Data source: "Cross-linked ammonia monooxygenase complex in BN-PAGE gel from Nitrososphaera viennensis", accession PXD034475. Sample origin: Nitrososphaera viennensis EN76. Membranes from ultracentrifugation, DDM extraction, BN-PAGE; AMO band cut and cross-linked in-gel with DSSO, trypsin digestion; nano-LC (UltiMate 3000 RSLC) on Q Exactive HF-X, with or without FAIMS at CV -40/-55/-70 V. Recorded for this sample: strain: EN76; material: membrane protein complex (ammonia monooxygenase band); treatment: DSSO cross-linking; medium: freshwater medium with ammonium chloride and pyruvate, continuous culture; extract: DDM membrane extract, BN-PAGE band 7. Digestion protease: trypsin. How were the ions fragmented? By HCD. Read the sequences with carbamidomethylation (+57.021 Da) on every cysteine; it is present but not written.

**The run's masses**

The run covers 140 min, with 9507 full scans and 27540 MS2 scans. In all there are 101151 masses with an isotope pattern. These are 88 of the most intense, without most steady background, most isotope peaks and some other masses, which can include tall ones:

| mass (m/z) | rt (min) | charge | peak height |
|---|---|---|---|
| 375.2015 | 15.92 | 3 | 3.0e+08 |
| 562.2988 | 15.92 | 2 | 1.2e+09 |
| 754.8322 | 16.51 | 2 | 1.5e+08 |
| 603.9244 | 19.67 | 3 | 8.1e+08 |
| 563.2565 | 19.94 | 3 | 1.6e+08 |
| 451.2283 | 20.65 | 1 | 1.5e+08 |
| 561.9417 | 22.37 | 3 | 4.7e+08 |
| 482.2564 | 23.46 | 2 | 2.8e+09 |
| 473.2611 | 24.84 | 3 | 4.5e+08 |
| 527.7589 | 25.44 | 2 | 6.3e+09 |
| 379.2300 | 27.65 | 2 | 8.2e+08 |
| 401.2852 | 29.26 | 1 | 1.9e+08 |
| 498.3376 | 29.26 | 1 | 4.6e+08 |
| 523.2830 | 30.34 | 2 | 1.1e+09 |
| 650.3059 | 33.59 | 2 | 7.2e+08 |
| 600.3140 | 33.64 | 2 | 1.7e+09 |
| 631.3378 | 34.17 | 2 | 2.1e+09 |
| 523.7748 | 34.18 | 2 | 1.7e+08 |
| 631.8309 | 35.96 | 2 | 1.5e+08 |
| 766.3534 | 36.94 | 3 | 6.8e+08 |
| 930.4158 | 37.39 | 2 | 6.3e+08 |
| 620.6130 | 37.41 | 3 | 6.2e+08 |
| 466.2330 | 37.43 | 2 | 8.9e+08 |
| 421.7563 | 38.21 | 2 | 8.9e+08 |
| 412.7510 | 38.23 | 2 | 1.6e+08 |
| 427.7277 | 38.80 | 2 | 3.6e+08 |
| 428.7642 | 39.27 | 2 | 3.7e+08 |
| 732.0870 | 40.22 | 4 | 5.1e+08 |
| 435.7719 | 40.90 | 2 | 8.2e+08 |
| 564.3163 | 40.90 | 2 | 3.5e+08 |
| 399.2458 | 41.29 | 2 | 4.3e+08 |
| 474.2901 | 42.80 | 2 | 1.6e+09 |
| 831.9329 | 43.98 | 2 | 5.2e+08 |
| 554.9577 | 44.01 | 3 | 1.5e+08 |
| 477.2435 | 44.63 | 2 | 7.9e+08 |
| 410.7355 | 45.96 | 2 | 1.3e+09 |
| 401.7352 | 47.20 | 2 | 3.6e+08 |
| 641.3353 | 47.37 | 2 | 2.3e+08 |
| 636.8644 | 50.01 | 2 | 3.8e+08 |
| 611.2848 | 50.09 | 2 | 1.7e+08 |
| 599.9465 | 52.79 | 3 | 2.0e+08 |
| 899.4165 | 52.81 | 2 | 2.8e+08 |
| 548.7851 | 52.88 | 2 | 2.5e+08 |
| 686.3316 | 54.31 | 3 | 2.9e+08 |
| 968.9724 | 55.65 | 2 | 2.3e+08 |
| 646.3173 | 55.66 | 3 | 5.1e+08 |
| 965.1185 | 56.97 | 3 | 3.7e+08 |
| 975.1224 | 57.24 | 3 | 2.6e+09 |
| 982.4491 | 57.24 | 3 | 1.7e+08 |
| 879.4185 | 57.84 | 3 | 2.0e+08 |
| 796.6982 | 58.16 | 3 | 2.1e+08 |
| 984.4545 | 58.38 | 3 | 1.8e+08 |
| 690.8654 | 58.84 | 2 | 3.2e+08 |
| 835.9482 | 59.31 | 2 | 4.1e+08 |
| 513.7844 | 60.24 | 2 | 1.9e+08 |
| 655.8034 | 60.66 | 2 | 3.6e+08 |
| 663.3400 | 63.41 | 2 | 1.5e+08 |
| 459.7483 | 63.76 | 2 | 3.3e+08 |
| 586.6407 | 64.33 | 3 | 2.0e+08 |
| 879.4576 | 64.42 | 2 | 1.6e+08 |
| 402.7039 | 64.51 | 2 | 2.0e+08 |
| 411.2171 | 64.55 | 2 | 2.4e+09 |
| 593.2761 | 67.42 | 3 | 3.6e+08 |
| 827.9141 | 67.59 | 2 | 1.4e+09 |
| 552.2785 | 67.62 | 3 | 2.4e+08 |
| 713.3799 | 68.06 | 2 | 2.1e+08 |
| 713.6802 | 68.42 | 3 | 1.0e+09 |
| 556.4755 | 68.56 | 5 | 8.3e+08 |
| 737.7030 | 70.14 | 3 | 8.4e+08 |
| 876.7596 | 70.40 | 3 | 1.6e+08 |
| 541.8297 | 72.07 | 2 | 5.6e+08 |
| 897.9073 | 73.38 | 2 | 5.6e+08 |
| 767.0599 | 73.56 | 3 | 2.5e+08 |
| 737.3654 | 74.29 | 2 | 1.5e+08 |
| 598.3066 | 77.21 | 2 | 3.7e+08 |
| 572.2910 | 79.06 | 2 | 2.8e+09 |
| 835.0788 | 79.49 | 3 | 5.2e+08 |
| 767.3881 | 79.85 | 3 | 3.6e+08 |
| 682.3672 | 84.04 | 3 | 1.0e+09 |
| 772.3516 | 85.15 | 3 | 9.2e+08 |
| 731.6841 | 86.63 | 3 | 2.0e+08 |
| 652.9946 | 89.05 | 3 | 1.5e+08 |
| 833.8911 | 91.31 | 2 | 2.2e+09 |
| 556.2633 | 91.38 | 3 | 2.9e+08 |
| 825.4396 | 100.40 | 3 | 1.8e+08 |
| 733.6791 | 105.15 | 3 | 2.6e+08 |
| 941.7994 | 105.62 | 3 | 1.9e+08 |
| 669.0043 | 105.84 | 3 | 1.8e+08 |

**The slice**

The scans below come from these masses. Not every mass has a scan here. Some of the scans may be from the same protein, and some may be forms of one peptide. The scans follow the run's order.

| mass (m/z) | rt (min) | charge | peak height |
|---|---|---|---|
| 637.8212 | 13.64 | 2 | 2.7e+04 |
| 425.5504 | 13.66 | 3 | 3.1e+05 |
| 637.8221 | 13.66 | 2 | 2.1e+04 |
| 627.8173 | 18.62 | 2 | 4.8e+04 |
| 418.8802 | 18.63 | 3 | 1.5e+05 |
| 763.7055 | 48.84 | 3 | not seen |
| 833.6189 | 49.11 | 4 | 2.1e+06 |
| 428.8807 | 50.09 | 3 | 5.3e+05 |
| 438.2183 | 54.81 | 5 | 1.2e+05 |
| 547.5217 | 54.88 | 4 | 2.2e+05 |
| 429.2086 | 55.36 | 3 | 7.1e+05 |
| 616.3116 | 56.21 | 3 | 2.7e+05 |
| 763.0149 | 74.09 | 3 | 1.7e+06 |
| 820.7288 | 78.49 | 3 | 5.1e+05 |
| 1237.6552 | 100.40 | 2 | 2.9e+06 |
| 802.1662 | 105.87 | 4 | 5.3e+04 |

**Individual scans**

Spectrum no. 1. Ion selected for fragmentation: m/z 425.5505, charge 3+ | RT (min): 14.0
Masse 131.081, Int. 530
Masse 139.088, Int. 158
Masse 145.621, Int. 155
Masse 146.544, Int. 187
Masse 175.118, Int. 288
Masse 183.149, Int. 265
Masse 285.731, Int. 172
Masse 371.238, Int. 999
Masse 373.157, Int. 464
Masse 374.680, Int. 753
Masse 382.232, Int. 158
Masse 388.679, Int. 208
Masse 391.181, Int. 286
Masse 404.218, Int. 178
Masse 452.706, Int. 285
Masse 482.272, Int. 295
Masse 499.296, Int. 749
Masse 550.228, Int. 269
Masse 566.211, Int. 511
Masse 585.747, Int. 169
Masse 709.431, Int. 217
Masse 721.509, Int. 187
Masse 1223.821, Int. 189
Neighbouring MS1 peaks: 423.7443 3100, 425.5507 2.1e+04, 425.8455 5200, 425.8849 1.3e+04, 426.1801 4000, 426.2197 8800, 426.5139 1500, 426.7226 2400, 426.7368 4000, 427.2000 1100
Ions assigned:
y1 +R 175.118
y3 +PV 371.238
y4 +Q 499.296
y6 +PL 709.431
b5 566.211
b7 2+ +PL 388.679
b8 2+ +Q 452.706
y4-NH3 482.272
precursor-CH4SO 3+ 404.218
Proposed sequence: GSHHM(ox)PLQPVR
Est. probability: 0.90

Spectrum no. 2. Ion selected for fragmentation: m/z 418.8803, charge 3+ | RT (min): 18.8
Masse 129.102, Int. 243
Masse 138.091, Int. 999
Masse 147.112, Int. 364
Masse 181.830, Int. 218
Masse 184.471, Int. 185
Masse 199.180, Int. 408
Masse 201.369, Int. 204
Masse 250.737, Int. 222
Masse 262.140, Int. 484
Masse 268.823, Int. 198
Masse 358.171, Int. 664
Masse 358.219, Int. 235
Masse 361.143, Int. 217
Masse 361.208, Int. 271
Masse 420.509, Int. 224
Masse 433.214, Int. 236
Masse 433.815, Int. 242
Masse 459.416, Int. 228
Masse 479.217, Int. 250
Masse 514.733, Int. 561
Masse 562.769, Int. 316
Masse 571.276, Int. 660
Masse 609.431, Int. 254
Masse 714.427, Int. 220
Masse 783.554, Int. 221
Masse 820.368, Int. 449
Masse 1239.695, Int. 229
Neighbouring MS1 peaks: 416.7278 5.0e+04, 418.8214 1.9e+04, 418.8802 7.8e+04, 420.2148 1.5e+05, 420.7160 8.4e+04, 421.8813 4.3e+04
Ions assigned:
y1 +K 147.112
y2 +D 262.140
y3 +V 361.208
y7 820.368
y8 2+ +H 479.217
y9 2+ +A 514.733
y10 2+ +L 571.276
y1-H2O 129.102
y10-NH3 2+ 562.769
a2 199.180
Proposed sequence: LLAHSNEEVDK
Est. probability: 0.99

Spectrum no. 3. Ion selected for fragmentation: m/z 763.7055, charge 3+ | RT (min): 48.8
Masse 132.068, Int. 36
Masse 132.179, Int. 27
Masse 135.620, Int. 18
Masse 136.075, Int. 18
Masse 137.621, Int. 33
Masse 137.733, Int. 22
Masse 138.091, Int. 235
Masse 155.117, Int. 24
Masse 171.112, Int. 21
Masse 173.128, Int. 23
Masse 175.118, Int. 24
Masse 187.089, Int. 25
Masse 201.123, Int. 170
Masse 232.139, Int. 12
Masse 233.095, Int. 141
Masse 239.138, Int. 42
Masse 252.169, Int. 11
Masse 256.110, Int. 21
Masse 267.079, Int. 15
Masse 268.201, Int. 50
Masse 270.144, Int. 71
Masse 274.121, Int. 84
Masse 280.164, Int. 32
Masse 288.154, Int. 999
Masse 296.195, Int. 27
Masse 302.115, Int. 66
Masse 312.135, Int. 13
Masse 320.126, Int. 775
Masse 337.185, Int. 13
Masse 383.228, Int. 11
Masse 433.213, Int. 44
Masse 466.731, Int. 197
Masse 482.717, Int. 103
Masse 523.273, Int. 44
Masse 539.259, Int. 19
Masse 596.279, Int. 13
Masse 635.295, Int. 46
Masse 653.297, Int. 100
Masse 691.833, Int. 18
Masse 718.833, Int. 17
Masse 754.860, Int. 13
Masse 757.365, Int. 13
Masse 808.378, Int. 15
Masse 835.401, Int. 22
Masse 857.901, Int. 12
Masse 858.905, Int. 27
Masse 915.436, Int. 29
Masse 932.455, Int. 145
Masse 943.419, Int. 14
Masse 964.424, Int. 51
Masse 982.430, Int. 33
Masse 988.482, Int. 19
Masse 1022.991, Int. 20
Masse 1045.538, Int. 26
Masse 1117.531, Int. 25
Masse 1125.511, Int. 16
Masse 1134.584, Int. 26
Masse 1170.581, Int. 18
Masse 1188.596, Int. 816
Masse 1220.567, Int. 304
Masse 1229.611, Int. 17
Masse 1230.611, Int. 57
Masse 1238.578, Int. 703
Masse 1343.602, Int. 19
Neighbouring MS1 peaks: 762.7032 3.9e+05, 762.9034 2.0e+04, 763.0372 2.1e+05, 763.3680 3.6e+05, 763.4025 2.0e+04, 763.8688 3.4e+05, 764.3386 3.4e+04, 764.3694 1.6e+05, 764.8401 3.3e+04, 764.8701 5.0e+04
Ions assigned: no assignments
Proposed sequence: none found

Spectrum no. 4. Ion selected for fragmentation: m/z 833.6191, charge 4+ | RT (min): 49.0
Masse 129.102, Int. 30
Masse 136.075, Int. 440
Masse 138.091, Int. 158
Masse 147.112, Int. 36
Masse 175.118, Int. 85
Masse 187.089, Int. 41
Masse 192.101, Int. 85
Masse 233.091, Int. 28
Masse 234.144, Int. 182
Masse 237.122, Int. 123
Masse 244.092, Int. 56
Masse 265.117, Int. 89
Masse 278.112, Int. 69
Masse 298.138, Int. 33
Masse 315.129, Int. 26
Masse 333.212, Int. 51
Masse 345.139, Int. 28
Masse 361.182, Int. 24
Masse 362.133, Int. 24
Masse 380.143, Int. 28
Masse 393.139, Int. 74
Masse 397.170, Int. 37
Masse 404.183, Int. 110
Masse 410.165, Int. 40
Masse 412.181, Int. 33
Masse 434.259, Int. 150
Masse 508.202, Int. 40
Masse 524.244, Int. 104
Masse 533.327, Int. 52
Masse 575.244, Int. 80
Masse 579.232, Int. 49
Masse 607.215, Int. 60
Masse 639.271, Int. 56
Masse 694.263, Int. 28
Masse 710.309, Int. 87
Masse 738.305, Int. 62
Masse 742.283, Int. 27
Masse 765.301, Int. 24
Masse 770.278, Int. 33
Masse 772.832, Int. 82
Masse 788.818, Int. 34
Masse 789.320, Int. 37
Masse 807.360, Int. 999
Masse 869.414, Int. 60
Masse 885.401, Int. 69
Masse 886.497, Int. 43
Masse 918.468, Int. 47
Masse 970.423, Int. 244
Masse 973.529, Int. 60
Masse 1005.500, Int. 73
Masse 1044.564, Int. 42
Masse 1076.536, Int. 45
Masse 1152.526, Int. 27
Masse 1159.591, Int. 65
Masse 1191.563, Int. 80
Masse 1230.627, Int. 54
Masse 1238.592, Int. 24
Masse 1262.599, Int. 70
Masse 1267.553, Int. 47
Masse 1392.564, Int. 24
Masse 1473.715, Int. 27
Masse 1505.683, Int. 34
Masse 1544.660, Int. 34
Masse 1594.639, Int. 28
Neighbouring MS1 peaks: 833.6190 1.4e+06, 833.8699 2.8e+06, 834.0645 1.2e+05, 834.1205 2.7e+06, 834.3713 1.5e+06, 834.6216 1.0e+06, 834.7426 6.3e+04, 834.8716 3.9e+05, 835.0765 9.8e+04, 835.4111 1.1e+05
Ions assigned: no assignments
Proposed sequence: no reliable match

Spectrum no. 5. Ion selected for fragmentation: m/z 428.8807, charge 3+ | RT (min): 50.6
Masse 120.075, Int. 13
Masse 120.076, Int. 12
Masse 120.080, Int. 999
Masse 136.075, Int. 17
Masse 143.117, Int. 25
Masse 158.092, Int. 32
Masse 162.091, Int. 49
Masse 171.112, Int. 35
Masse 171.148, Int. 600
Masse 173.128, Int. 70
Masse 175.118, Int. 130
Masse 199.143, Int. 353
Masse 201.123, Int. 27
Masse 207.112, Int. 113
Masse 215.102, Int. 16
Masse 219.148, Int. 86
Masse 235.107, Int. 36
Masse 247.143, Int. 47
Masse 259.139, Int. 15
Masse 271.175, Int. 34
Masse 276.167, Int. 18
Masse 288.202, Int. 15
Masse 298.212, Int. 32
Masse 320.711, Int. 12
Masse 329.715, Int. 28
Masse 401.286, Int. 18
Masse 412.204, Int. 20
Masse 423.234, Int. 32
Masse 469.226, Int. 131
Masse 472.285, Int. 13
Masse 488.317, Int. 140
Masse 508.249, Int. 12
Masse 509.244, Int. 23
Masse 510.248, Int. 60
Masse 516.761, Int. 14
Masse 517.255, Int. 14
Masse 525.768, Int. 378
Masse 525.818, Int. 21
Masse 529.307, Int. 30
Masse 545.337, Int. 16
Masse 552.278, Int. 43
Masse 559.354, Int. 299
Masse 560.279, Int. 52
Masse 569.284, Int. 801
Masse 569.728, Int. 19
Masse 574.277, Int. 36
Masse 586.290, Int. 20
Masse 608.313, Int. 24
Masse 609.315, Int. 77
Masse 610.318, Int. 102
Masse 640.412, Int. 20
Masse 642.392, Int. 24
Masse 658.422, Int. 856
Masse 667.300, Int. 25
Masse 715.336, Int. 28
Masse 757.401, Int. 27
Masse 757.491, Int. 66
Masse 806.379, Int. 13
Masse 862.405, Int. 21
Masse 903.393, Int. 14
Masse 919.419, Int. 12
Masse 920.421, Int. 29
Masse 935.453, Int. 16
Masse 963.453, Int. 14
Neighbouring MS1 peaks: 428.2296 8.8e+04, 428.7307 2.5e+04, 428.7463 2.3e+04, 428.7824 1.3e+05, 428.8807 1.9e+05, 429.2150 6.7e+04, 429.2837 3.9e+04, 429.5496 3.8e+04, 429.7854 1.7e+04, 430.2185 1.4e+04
Ions assigned:
y1 +R 175.118
y2 +T 276.167
y3 +F 423.234
y4 +E 552.278
y5 +D 667.300
y6 2+ +R 412.204
y7 2+ +N 469.226
y8 2+ +L 525.768
y9 2+ +S 569.284
b2 +FS 235.107
b7 862.405
y1-NH3 158.092
y2-NH3 259.139
y6-NH3 806.379
y7-NH3 920.421
y8-H2O 2+ 516.761
y8-NH3 2+ 517.255
y9-H2O 2+ 560.279
a2 207.112
internal SL-CO 173.128
internal SL 201.123
F immonium 120.080
Proposed sequence: FSLNRDEFTR
Est. probability: 0.99

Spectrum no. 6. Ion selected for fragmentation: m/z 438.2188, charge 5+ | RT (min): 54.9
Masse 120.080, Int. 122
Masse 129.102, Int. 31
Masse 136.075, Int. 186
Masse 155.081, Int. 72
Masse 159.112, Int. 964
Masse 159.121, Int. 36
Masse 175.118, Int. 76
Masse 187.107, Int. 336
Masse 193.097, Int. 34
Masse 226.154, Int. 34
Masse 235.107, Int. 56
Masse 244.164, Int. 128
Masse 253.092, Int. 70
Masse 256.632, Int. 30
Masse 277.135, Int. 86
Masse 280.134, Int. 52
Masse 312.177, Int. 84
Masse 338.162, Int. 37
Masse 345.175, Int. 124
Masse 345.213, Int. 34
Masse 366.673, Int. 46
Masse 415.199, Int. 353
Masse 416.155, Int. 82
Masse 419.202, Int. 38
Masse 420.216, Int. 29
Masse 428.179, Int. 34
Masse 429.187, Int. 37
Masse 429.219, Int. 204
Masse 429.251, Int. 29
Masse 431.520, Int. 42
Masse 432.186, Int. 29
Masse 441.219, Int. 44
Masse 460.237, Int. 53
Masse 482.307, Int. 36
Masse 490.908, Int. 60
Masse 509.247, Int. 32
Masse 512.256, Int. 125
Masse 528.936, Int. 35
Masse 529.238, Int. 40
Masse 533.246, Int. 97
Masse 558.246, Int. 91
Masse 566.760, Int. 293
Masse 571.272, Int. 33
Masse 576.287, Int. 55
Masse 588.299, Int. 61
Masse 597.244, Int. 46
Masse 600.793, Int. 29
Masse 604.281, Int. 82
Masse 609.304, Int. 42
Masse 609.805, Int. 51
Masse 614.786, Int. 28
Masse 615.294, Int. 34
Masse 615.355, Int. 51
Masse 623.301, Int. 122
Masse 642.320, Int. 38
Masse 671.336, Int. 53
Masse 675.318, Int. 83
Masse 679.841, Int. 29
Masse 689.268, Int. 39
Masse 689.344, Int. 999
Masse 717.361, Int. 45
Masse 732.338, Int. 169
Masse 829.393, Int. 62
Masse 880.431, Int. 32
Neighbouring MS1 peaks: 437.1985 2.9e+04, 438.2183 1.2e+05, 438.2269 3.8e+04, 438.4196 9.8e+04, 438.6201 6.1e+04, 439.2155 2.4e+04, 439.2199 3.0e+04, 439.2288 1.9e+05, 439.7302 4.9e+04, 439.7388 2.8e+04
Ions assigned:
y1 +R 175.118
y2 +H 312.177
y3 +E 441.219
y4 +A 512.256
y4 2+ 256.632
y5 +Y 675.318
y5 2+ 338.162
y6 +G 732.338
y6 2+ 366.673
y7 +P 829.393
y7 2+ 415.199
y7 3+ 277.135
y12 3+ 490.908
b3 +FRD 419.202
b4 +N 533.246
b5 +A 604.281
b6 +I 717.361
b7 +Y 880.431
b8 2+ +H 509.247
b9 2+ +D 566.760
b10 2+ +I 623.301
b11 2+ +L 679.841
b9-NH3 2+ 558.246
b10-NH3 2+ 614.786
b11-NH3 2+ 671.336
a5 576.287
internal YHD 416.155
internal IYHD 529.238
F immonium 120.080
Y immonium 136.075
b10-NH3 2+ isotope 615.294
Proposed sequence: FRDNAIYHDILPGYAEHR
Est. probability: 0.99

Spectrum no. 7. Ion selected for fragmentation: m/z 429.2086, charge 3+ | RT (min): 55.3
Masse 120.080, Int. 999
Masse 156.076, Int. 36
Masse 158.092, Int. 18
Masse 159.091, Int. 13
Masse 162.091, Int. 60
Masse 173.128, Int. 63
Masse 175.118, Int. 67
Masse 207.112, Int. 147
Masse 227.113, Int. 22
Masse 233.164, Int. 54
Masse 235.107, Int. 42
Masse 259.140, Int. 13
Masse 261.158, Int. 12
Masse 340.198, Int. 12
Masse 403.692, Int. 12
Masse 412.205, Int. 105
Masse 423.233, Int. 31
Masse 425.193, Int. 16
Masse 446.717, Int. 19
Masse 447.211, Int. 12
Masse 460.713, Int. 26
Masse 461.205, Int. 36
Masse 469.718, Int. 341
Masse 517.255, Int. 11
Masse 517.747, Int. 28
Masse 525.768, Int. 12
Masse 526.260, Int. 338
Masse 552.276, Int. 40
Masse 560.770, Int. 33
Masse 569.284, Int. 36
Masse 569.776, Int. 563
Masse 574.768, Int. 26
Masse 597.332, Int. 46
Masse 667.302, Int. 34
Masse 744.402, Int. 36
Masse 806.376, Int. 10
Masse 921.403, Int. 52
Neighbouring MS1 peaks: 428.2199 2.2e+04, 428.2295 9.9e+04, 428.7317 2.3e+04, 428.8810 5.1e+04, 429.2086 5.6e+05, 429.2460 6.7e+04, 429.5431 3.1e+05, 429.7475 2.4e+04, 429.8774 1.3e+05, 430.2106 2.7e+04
Compared with scan 5, this peptide measures about 0.98 Da heavier. Recurring here: scan 5's b2, y1, y3, y4, y5 and y6 2+. Moved by the same mass, divided by the ion's charge: scan 5's y7 2+ to 469.718, y8 2+ to 526.260, y9 2+ to 569.776.
Ions assigned:
y1 +R 175.118
y3 +FT 423.233
y4 +E 552.276
y5 +D 667.302
y6 2+ +R 412.205
y7 2+ +N(deam) 469.718
y8 2+ +L 526.260
y9 2+ +S 569.776
b2 +FS 235.107
y1-NH3 158.092
y2-NH3 259.140
y6-NH3 806.376
y6-NH3 2+ 403.692
y7-NH3 921.403
y7-H2O 2+ 460.713
y7-NH3 2+ 461.205
y8-H2O 2+ 517.255
y8-NH3 2+ 517.747
y9-H2O 2+ 560.770
a2 207.112
F immonium 120.080
Proposed sequence: FSLN(deam)RDEFTR
Est. probability: 0.99

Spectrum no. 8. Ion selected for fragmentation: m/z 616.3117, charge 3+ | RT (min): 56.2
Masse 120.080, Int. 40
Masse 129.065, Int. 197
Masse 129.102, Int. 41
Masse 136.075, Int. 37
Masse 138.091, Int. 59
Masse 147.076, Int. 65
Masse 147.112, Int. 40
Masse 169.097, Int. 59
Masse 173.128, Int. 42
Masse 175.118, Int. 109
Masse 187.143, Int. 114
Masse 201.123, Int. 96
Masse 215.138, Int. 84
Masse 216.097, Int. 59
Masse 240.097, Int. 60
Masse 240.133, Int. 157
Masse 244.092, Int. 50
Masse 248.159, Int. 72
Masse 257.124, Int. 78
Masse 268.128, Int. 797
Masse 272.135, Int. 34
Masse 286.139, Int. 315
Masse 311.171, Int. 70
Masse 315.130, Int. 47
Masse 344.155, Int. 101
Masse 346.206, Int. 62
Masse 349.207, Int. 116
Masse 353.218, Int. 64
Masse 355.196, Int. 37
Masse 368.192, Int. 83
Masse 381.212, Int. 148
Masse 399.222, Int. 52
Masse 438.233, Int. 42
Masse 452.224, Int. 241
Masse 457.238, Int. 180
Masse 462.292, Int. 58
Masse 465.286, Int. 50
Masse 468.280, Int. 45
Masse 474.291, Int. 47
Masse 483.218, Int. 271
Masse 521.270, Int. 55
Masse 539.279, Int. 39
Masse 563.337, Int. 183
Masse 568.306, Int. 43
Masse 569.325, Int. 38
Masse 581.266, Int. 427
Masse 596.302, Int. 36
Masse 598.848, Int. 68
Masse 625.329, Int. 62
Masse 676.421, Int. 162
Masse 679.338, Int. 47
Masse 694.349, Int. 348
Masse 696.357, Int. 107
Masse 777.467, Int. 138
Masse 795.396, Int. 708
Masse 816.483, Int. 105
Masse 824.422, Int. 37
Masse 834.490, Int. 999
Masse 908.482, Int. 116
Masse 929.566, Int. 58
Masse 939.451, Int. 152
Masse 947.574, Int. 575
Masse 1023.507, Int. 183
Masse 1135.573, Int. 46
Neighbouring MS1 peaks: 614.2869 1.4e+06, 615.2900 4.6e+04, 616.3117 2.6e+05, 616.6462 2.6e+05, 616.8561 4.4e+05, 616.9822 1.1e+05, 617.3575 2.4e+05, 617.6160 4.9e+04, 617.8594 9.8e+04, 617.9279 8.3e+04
Ions assigned:
y1 +R 175.118
y3 +YN 452.224
y4 +E 581.266
y5 +I 694.349
y6 +T 795.396
y7 +I 908.482
y8 +D 1023.507
b2 +IS 201.123
b4 +QQ 457.238
b6 +PA 625.329
b8 +AQ 824.422
b9 +D 939.451
y2-NH3 272.135
b3-H2O 311.171
b7-NH3 679.338
b11-H2O 1135.573
a2 173.128
internal PAA 240.133
internal AQD 315.130
internal SQQ 344.155
internal QPAA 368.192
internal PAAQD 483.218
internal PAAQDI 596.302
Y immonium 136.075
Proposed sequence: ISQQPAAQDITIEYNR
Est. probability: 0.99

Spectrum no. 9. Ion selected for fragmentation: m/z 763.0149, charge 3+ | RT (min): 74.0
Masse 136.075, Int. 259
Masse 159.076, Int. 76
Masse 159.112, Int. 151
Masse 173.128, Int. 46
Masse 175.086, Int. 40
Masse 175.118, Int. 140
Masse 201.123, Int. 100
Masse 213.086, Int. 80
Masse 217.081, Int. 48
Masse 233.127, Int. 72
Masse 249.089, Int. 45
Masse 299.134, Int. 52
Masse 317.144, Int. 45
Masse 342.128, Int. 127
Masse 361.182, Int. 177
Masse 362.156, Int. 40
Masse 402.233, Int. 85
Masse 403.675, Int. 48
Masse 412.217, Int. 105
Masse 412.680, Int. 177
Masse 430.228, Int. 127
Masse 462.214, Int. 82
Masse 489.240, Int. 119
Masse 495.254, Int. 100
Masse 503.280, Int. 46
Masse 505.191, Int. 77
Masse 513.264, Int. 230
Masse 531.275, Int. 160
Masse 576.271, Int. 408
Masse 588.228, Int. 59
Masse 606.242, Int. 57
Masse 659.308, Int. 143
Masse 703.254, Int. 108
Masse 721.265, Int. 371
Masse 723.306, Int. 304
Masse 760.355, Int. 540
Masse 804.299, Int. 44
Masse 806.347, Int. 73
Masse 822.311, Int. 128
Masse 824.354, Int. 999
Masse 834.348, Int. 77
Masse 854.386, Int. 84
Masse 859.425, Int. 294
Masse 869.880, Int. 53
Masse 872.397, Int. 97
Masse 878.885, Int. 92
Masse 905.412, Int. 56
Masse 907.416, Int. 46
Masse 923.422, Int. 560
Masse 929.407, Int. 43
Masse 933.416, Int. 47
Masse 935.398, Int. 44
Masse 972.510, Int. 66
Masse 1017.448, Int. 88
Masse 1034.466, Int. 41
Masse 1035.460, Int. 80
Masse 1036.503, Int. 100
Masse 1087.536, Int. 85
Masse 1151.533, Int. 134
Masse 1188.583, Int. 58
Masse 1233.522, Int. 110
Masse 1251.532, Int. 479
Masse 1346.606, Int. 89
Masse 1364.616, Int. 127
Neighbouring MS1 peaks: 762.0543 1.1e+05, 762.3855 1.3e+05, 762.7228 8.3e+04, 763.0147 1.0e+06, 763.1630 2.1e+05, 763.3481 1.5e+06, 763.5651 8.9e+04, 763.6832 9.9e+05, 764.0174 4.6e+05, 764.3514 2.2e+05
Ions assigned:
y1 +R 175.118
y3 +GE 361.182
y4 +Q 489.240
y5 +S 576.271
y6 +M(ox) 723.306
y6 2+ 362.156
y7 +T 824.354
y7 2+ 412.680
y8 +V 923.422
y8 2+ 462.214
y9 +I 1036.503
y10 +D 1151.533
y15 2+ 878.885
y16 2+ +T 929.407
b2 +TG 159.076
b4 +TG 317.144
b5 +L 430.228
b6 +T 531.275
b9 +PDE 872.397
b10 +Y 1035.460
b12 +TD 1251.532
b13 +I 1364.616
y6-CH4SO 659.308
y7-CH4SO 760.355
y7-H2O 806.347
y7-H2O 2+ 403.675
y8-CH4SO 859.425
y8-H2O 905.412
y9-CH4SO 972.510
y10-CH4SO 1087.536
y11-CH4SO 1188.583
y15-H2O 2+ 869.880
b4-H2O 299.134
b5-H2O 412.217
b6-H2O 513.264
b9-H2O 854.386
b10-H2O 1017.448
b12-H2O 1233.522
b13-H2O 1346.606
a5 402.233
a6 503.280
internal VT-CO 173.128
internal VT 201.123
internal PD 213.086
internal TD 217.081
internal TM(ox) 249.089
internal PDE 342.128
internal PDEY 505.191
internal PDEYT 606.242
internal PDEYTD 721.265
Y immonium 136.075
Proposed sequence: TGTGLTPDEYTDIVTM(ox)SQGER
Est. probability: 0.99

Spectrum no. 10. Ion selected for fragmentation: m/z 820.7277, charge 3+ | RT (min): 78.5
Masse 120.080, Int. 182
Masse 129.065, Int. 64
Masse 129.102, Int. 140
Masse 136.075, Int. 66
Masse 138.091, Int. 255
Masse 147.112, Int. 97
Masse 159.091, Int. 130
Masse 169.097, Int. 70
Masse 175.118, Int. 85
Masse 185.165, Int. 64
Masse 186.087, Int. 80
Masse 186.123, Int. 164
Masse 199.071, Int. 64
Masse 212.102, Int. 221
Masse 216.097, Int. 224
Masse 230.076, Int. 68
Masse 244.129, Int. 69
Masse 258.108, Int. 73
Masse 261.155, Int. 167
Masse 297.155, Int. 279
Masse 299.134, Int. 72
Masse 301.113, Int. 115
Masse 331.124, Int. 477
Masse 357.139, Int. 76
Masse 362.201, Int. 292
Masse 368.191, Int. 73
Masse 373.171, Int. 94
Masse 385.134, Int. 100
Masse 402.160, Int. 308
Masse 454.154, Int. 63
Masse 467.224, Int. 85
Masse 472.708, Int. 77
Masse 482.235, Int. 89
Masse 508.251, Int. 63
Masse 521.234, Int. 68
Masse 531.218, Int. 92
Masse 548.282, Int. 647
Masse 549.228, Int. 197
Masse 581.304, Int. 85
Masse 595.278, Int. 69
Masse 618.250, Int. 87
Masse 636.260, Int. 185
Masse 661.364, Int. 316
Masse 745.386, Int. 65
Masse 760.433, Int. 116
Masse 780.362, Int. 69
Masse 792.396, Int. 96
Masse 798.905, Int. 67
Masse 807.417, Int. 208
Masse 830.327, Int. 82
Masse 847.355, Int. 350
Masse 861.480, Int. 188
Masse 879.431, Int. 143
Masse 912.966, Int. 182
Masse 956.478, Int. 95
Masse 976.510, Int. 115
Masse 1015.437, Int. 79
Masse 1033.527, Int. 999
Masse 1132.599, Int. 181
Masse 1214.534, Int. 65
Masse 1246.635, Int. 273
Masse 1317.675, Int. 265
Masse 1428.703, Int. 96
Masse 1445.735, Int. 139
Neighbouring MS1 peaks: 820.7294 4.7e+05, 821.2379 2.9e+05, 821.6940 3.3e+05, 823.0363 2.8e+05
Ions assigned:
y1 +K 147.112
y2 +N 261.155
y3 +T 362.201
y4 +W 548.282
y5 +I 661.364
y6 +V 760.433
y7 +T 861.480
y8 +D 976.510
y9 +G 1033.527
y10 +V 1132.599
y11 +N 1246.635
y12 +A 1317.675
y13 +Q 1445.735
y15 2+ +PA 807.417
y17 2+ +PN 912.966
y18 2+ +S 956.478
b2 +TN 216.097
b3 +D 331.124
b4 +A 402.160
b5 +F 549.228
b6 +S 636.260
b8 +PN 847.355
b10 +PA 1015.437
b12 +QA 1214.534
y1-H2O 129.102
y2-NH3 244.129
y13-NH3 1428.703
y15-NH3 2+ 798.905
b2-NH3 199.071
b4-NH3 385.134
b5-H2O 531.218
b6-H2O 618.250
b8-NH3 830.327
a5 521.234
internal PA 169.097
internal AN 186.087
internal PN 212.102
internal ND 230.076
internal PAQ 297.155
internal SPN 299.134
internal NDA 301.113
internal PAQA 368.191
internal VGDT 373.171
internal PAQAN 482.235
internal PNPAQ 508.251
internal PAQANV 581.304
F immonium 120.080
W immonium 159.091
Proposed sequence: TNDAFSPNPAQANVGDTVIWTNK
Est. probability: 0.99

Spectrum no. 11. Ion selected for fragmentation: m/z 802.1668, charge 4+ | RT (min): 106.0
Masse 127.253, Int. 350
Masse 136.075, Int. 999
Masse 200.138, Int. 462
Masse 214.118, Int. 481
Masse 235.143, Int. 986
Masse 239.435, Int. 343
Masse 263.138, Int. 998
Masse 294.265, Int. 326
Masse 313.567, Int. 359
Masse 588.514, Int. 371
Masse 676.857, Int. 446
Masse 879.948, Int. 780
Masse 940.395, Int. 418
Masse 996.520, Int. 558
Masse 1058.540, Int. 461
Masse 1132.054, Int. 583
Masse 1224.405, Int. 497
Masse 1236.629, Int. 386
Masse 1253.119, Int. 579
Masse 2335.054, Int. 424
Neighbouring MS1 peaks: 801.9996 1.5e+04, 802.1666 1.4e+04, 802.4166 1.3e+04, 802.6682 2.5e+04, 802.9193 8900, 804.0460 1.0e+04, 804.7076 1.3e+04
Ions assigned:
y8 996.520
y14 2+ 879.948
b2 +VY 263.138
a2 235.143
Y immonium 136.075
Proposed sequence: VYLVNILEFDQINNFHLHGNLFNLYR
Est. probability: 0.60

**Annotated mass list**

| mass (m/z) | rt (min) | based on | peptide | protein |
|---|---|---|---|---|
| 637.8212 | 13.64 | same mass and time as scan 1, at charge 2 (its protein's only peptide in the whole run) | GSHHM(ox)PLQPVR | fbp (rests on one peptide) |
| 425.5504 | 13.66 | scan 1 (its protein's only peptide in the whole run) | GSHHM(ox)PLQPVR | fbp (rests on one peptide) |
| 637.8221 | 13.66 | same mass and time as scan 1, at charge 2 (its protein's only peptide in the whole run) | GSHHM(ox)PLQPVR | fbp (rests on one peptide) |
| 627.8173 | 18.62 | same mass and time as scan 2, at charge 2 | LLAHSNEEVDK | Uncharacterized protein (A0A060HSE2) |
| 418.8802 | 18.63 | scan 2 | LLAHSNEEVDK | Uncharacterized protein (A0A060HSE2) |
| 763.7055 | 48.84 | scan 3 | unlabelled | - |
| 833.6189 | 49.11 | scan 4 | unlabelled | - |
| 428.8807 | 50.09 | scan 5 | FSLNRDEFTR | Uncharacterized protein (A0A060HW07) |
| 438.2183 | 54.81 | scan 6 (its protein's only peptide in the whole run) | FRDNAIYHDILPGYAEHR | Anhydromevalonate phosphate decarboxylase (A0A060HPR1) (rests on one peptide) |
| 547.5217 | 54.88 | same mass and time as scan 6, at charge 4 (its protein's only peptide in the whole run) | FRDNAIYHDILPGYAEHR | Anhydromevalonate phosphate decarboxylase (A0A060HPR1) (rests on one peptide) |
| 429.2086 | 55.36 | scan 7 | FSLN(deam)RDEFTR | Uncharacterized protein (A0A060HW07) |
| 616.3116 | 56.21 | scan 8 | ISQQPAAQDITIEYNR | Uncharacterized protein (A0A060HW07) |
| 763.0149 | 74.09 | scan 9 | TGTGLTPDEYTDIVTM(ox)SQGER | Copper-containing nitrite reductase (A0A060HF44) |
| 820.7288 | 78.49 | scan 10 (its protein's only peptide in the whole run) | TNDAFSPNPAQANVGDTVIWTNK | Putative Copper binding protein, plastocyanin/azurin family (A0A060HJH3) (rests on one peptide) |
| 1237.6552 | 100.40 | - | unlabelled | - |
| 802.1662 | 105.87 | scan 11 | VYLVNILEFDQINNFHLHGNLFNLYR (uncertain) | Copper-containing nitrite reductase (A0A060HF44), if the peptide is right |

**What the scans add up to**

- Scans 5, 7 and 8: 2 peptides of Uncharacterized protein (NVIE_029440, A0A060HW07). These scans cover residues 25-40 and 86-95 of its 170 residues.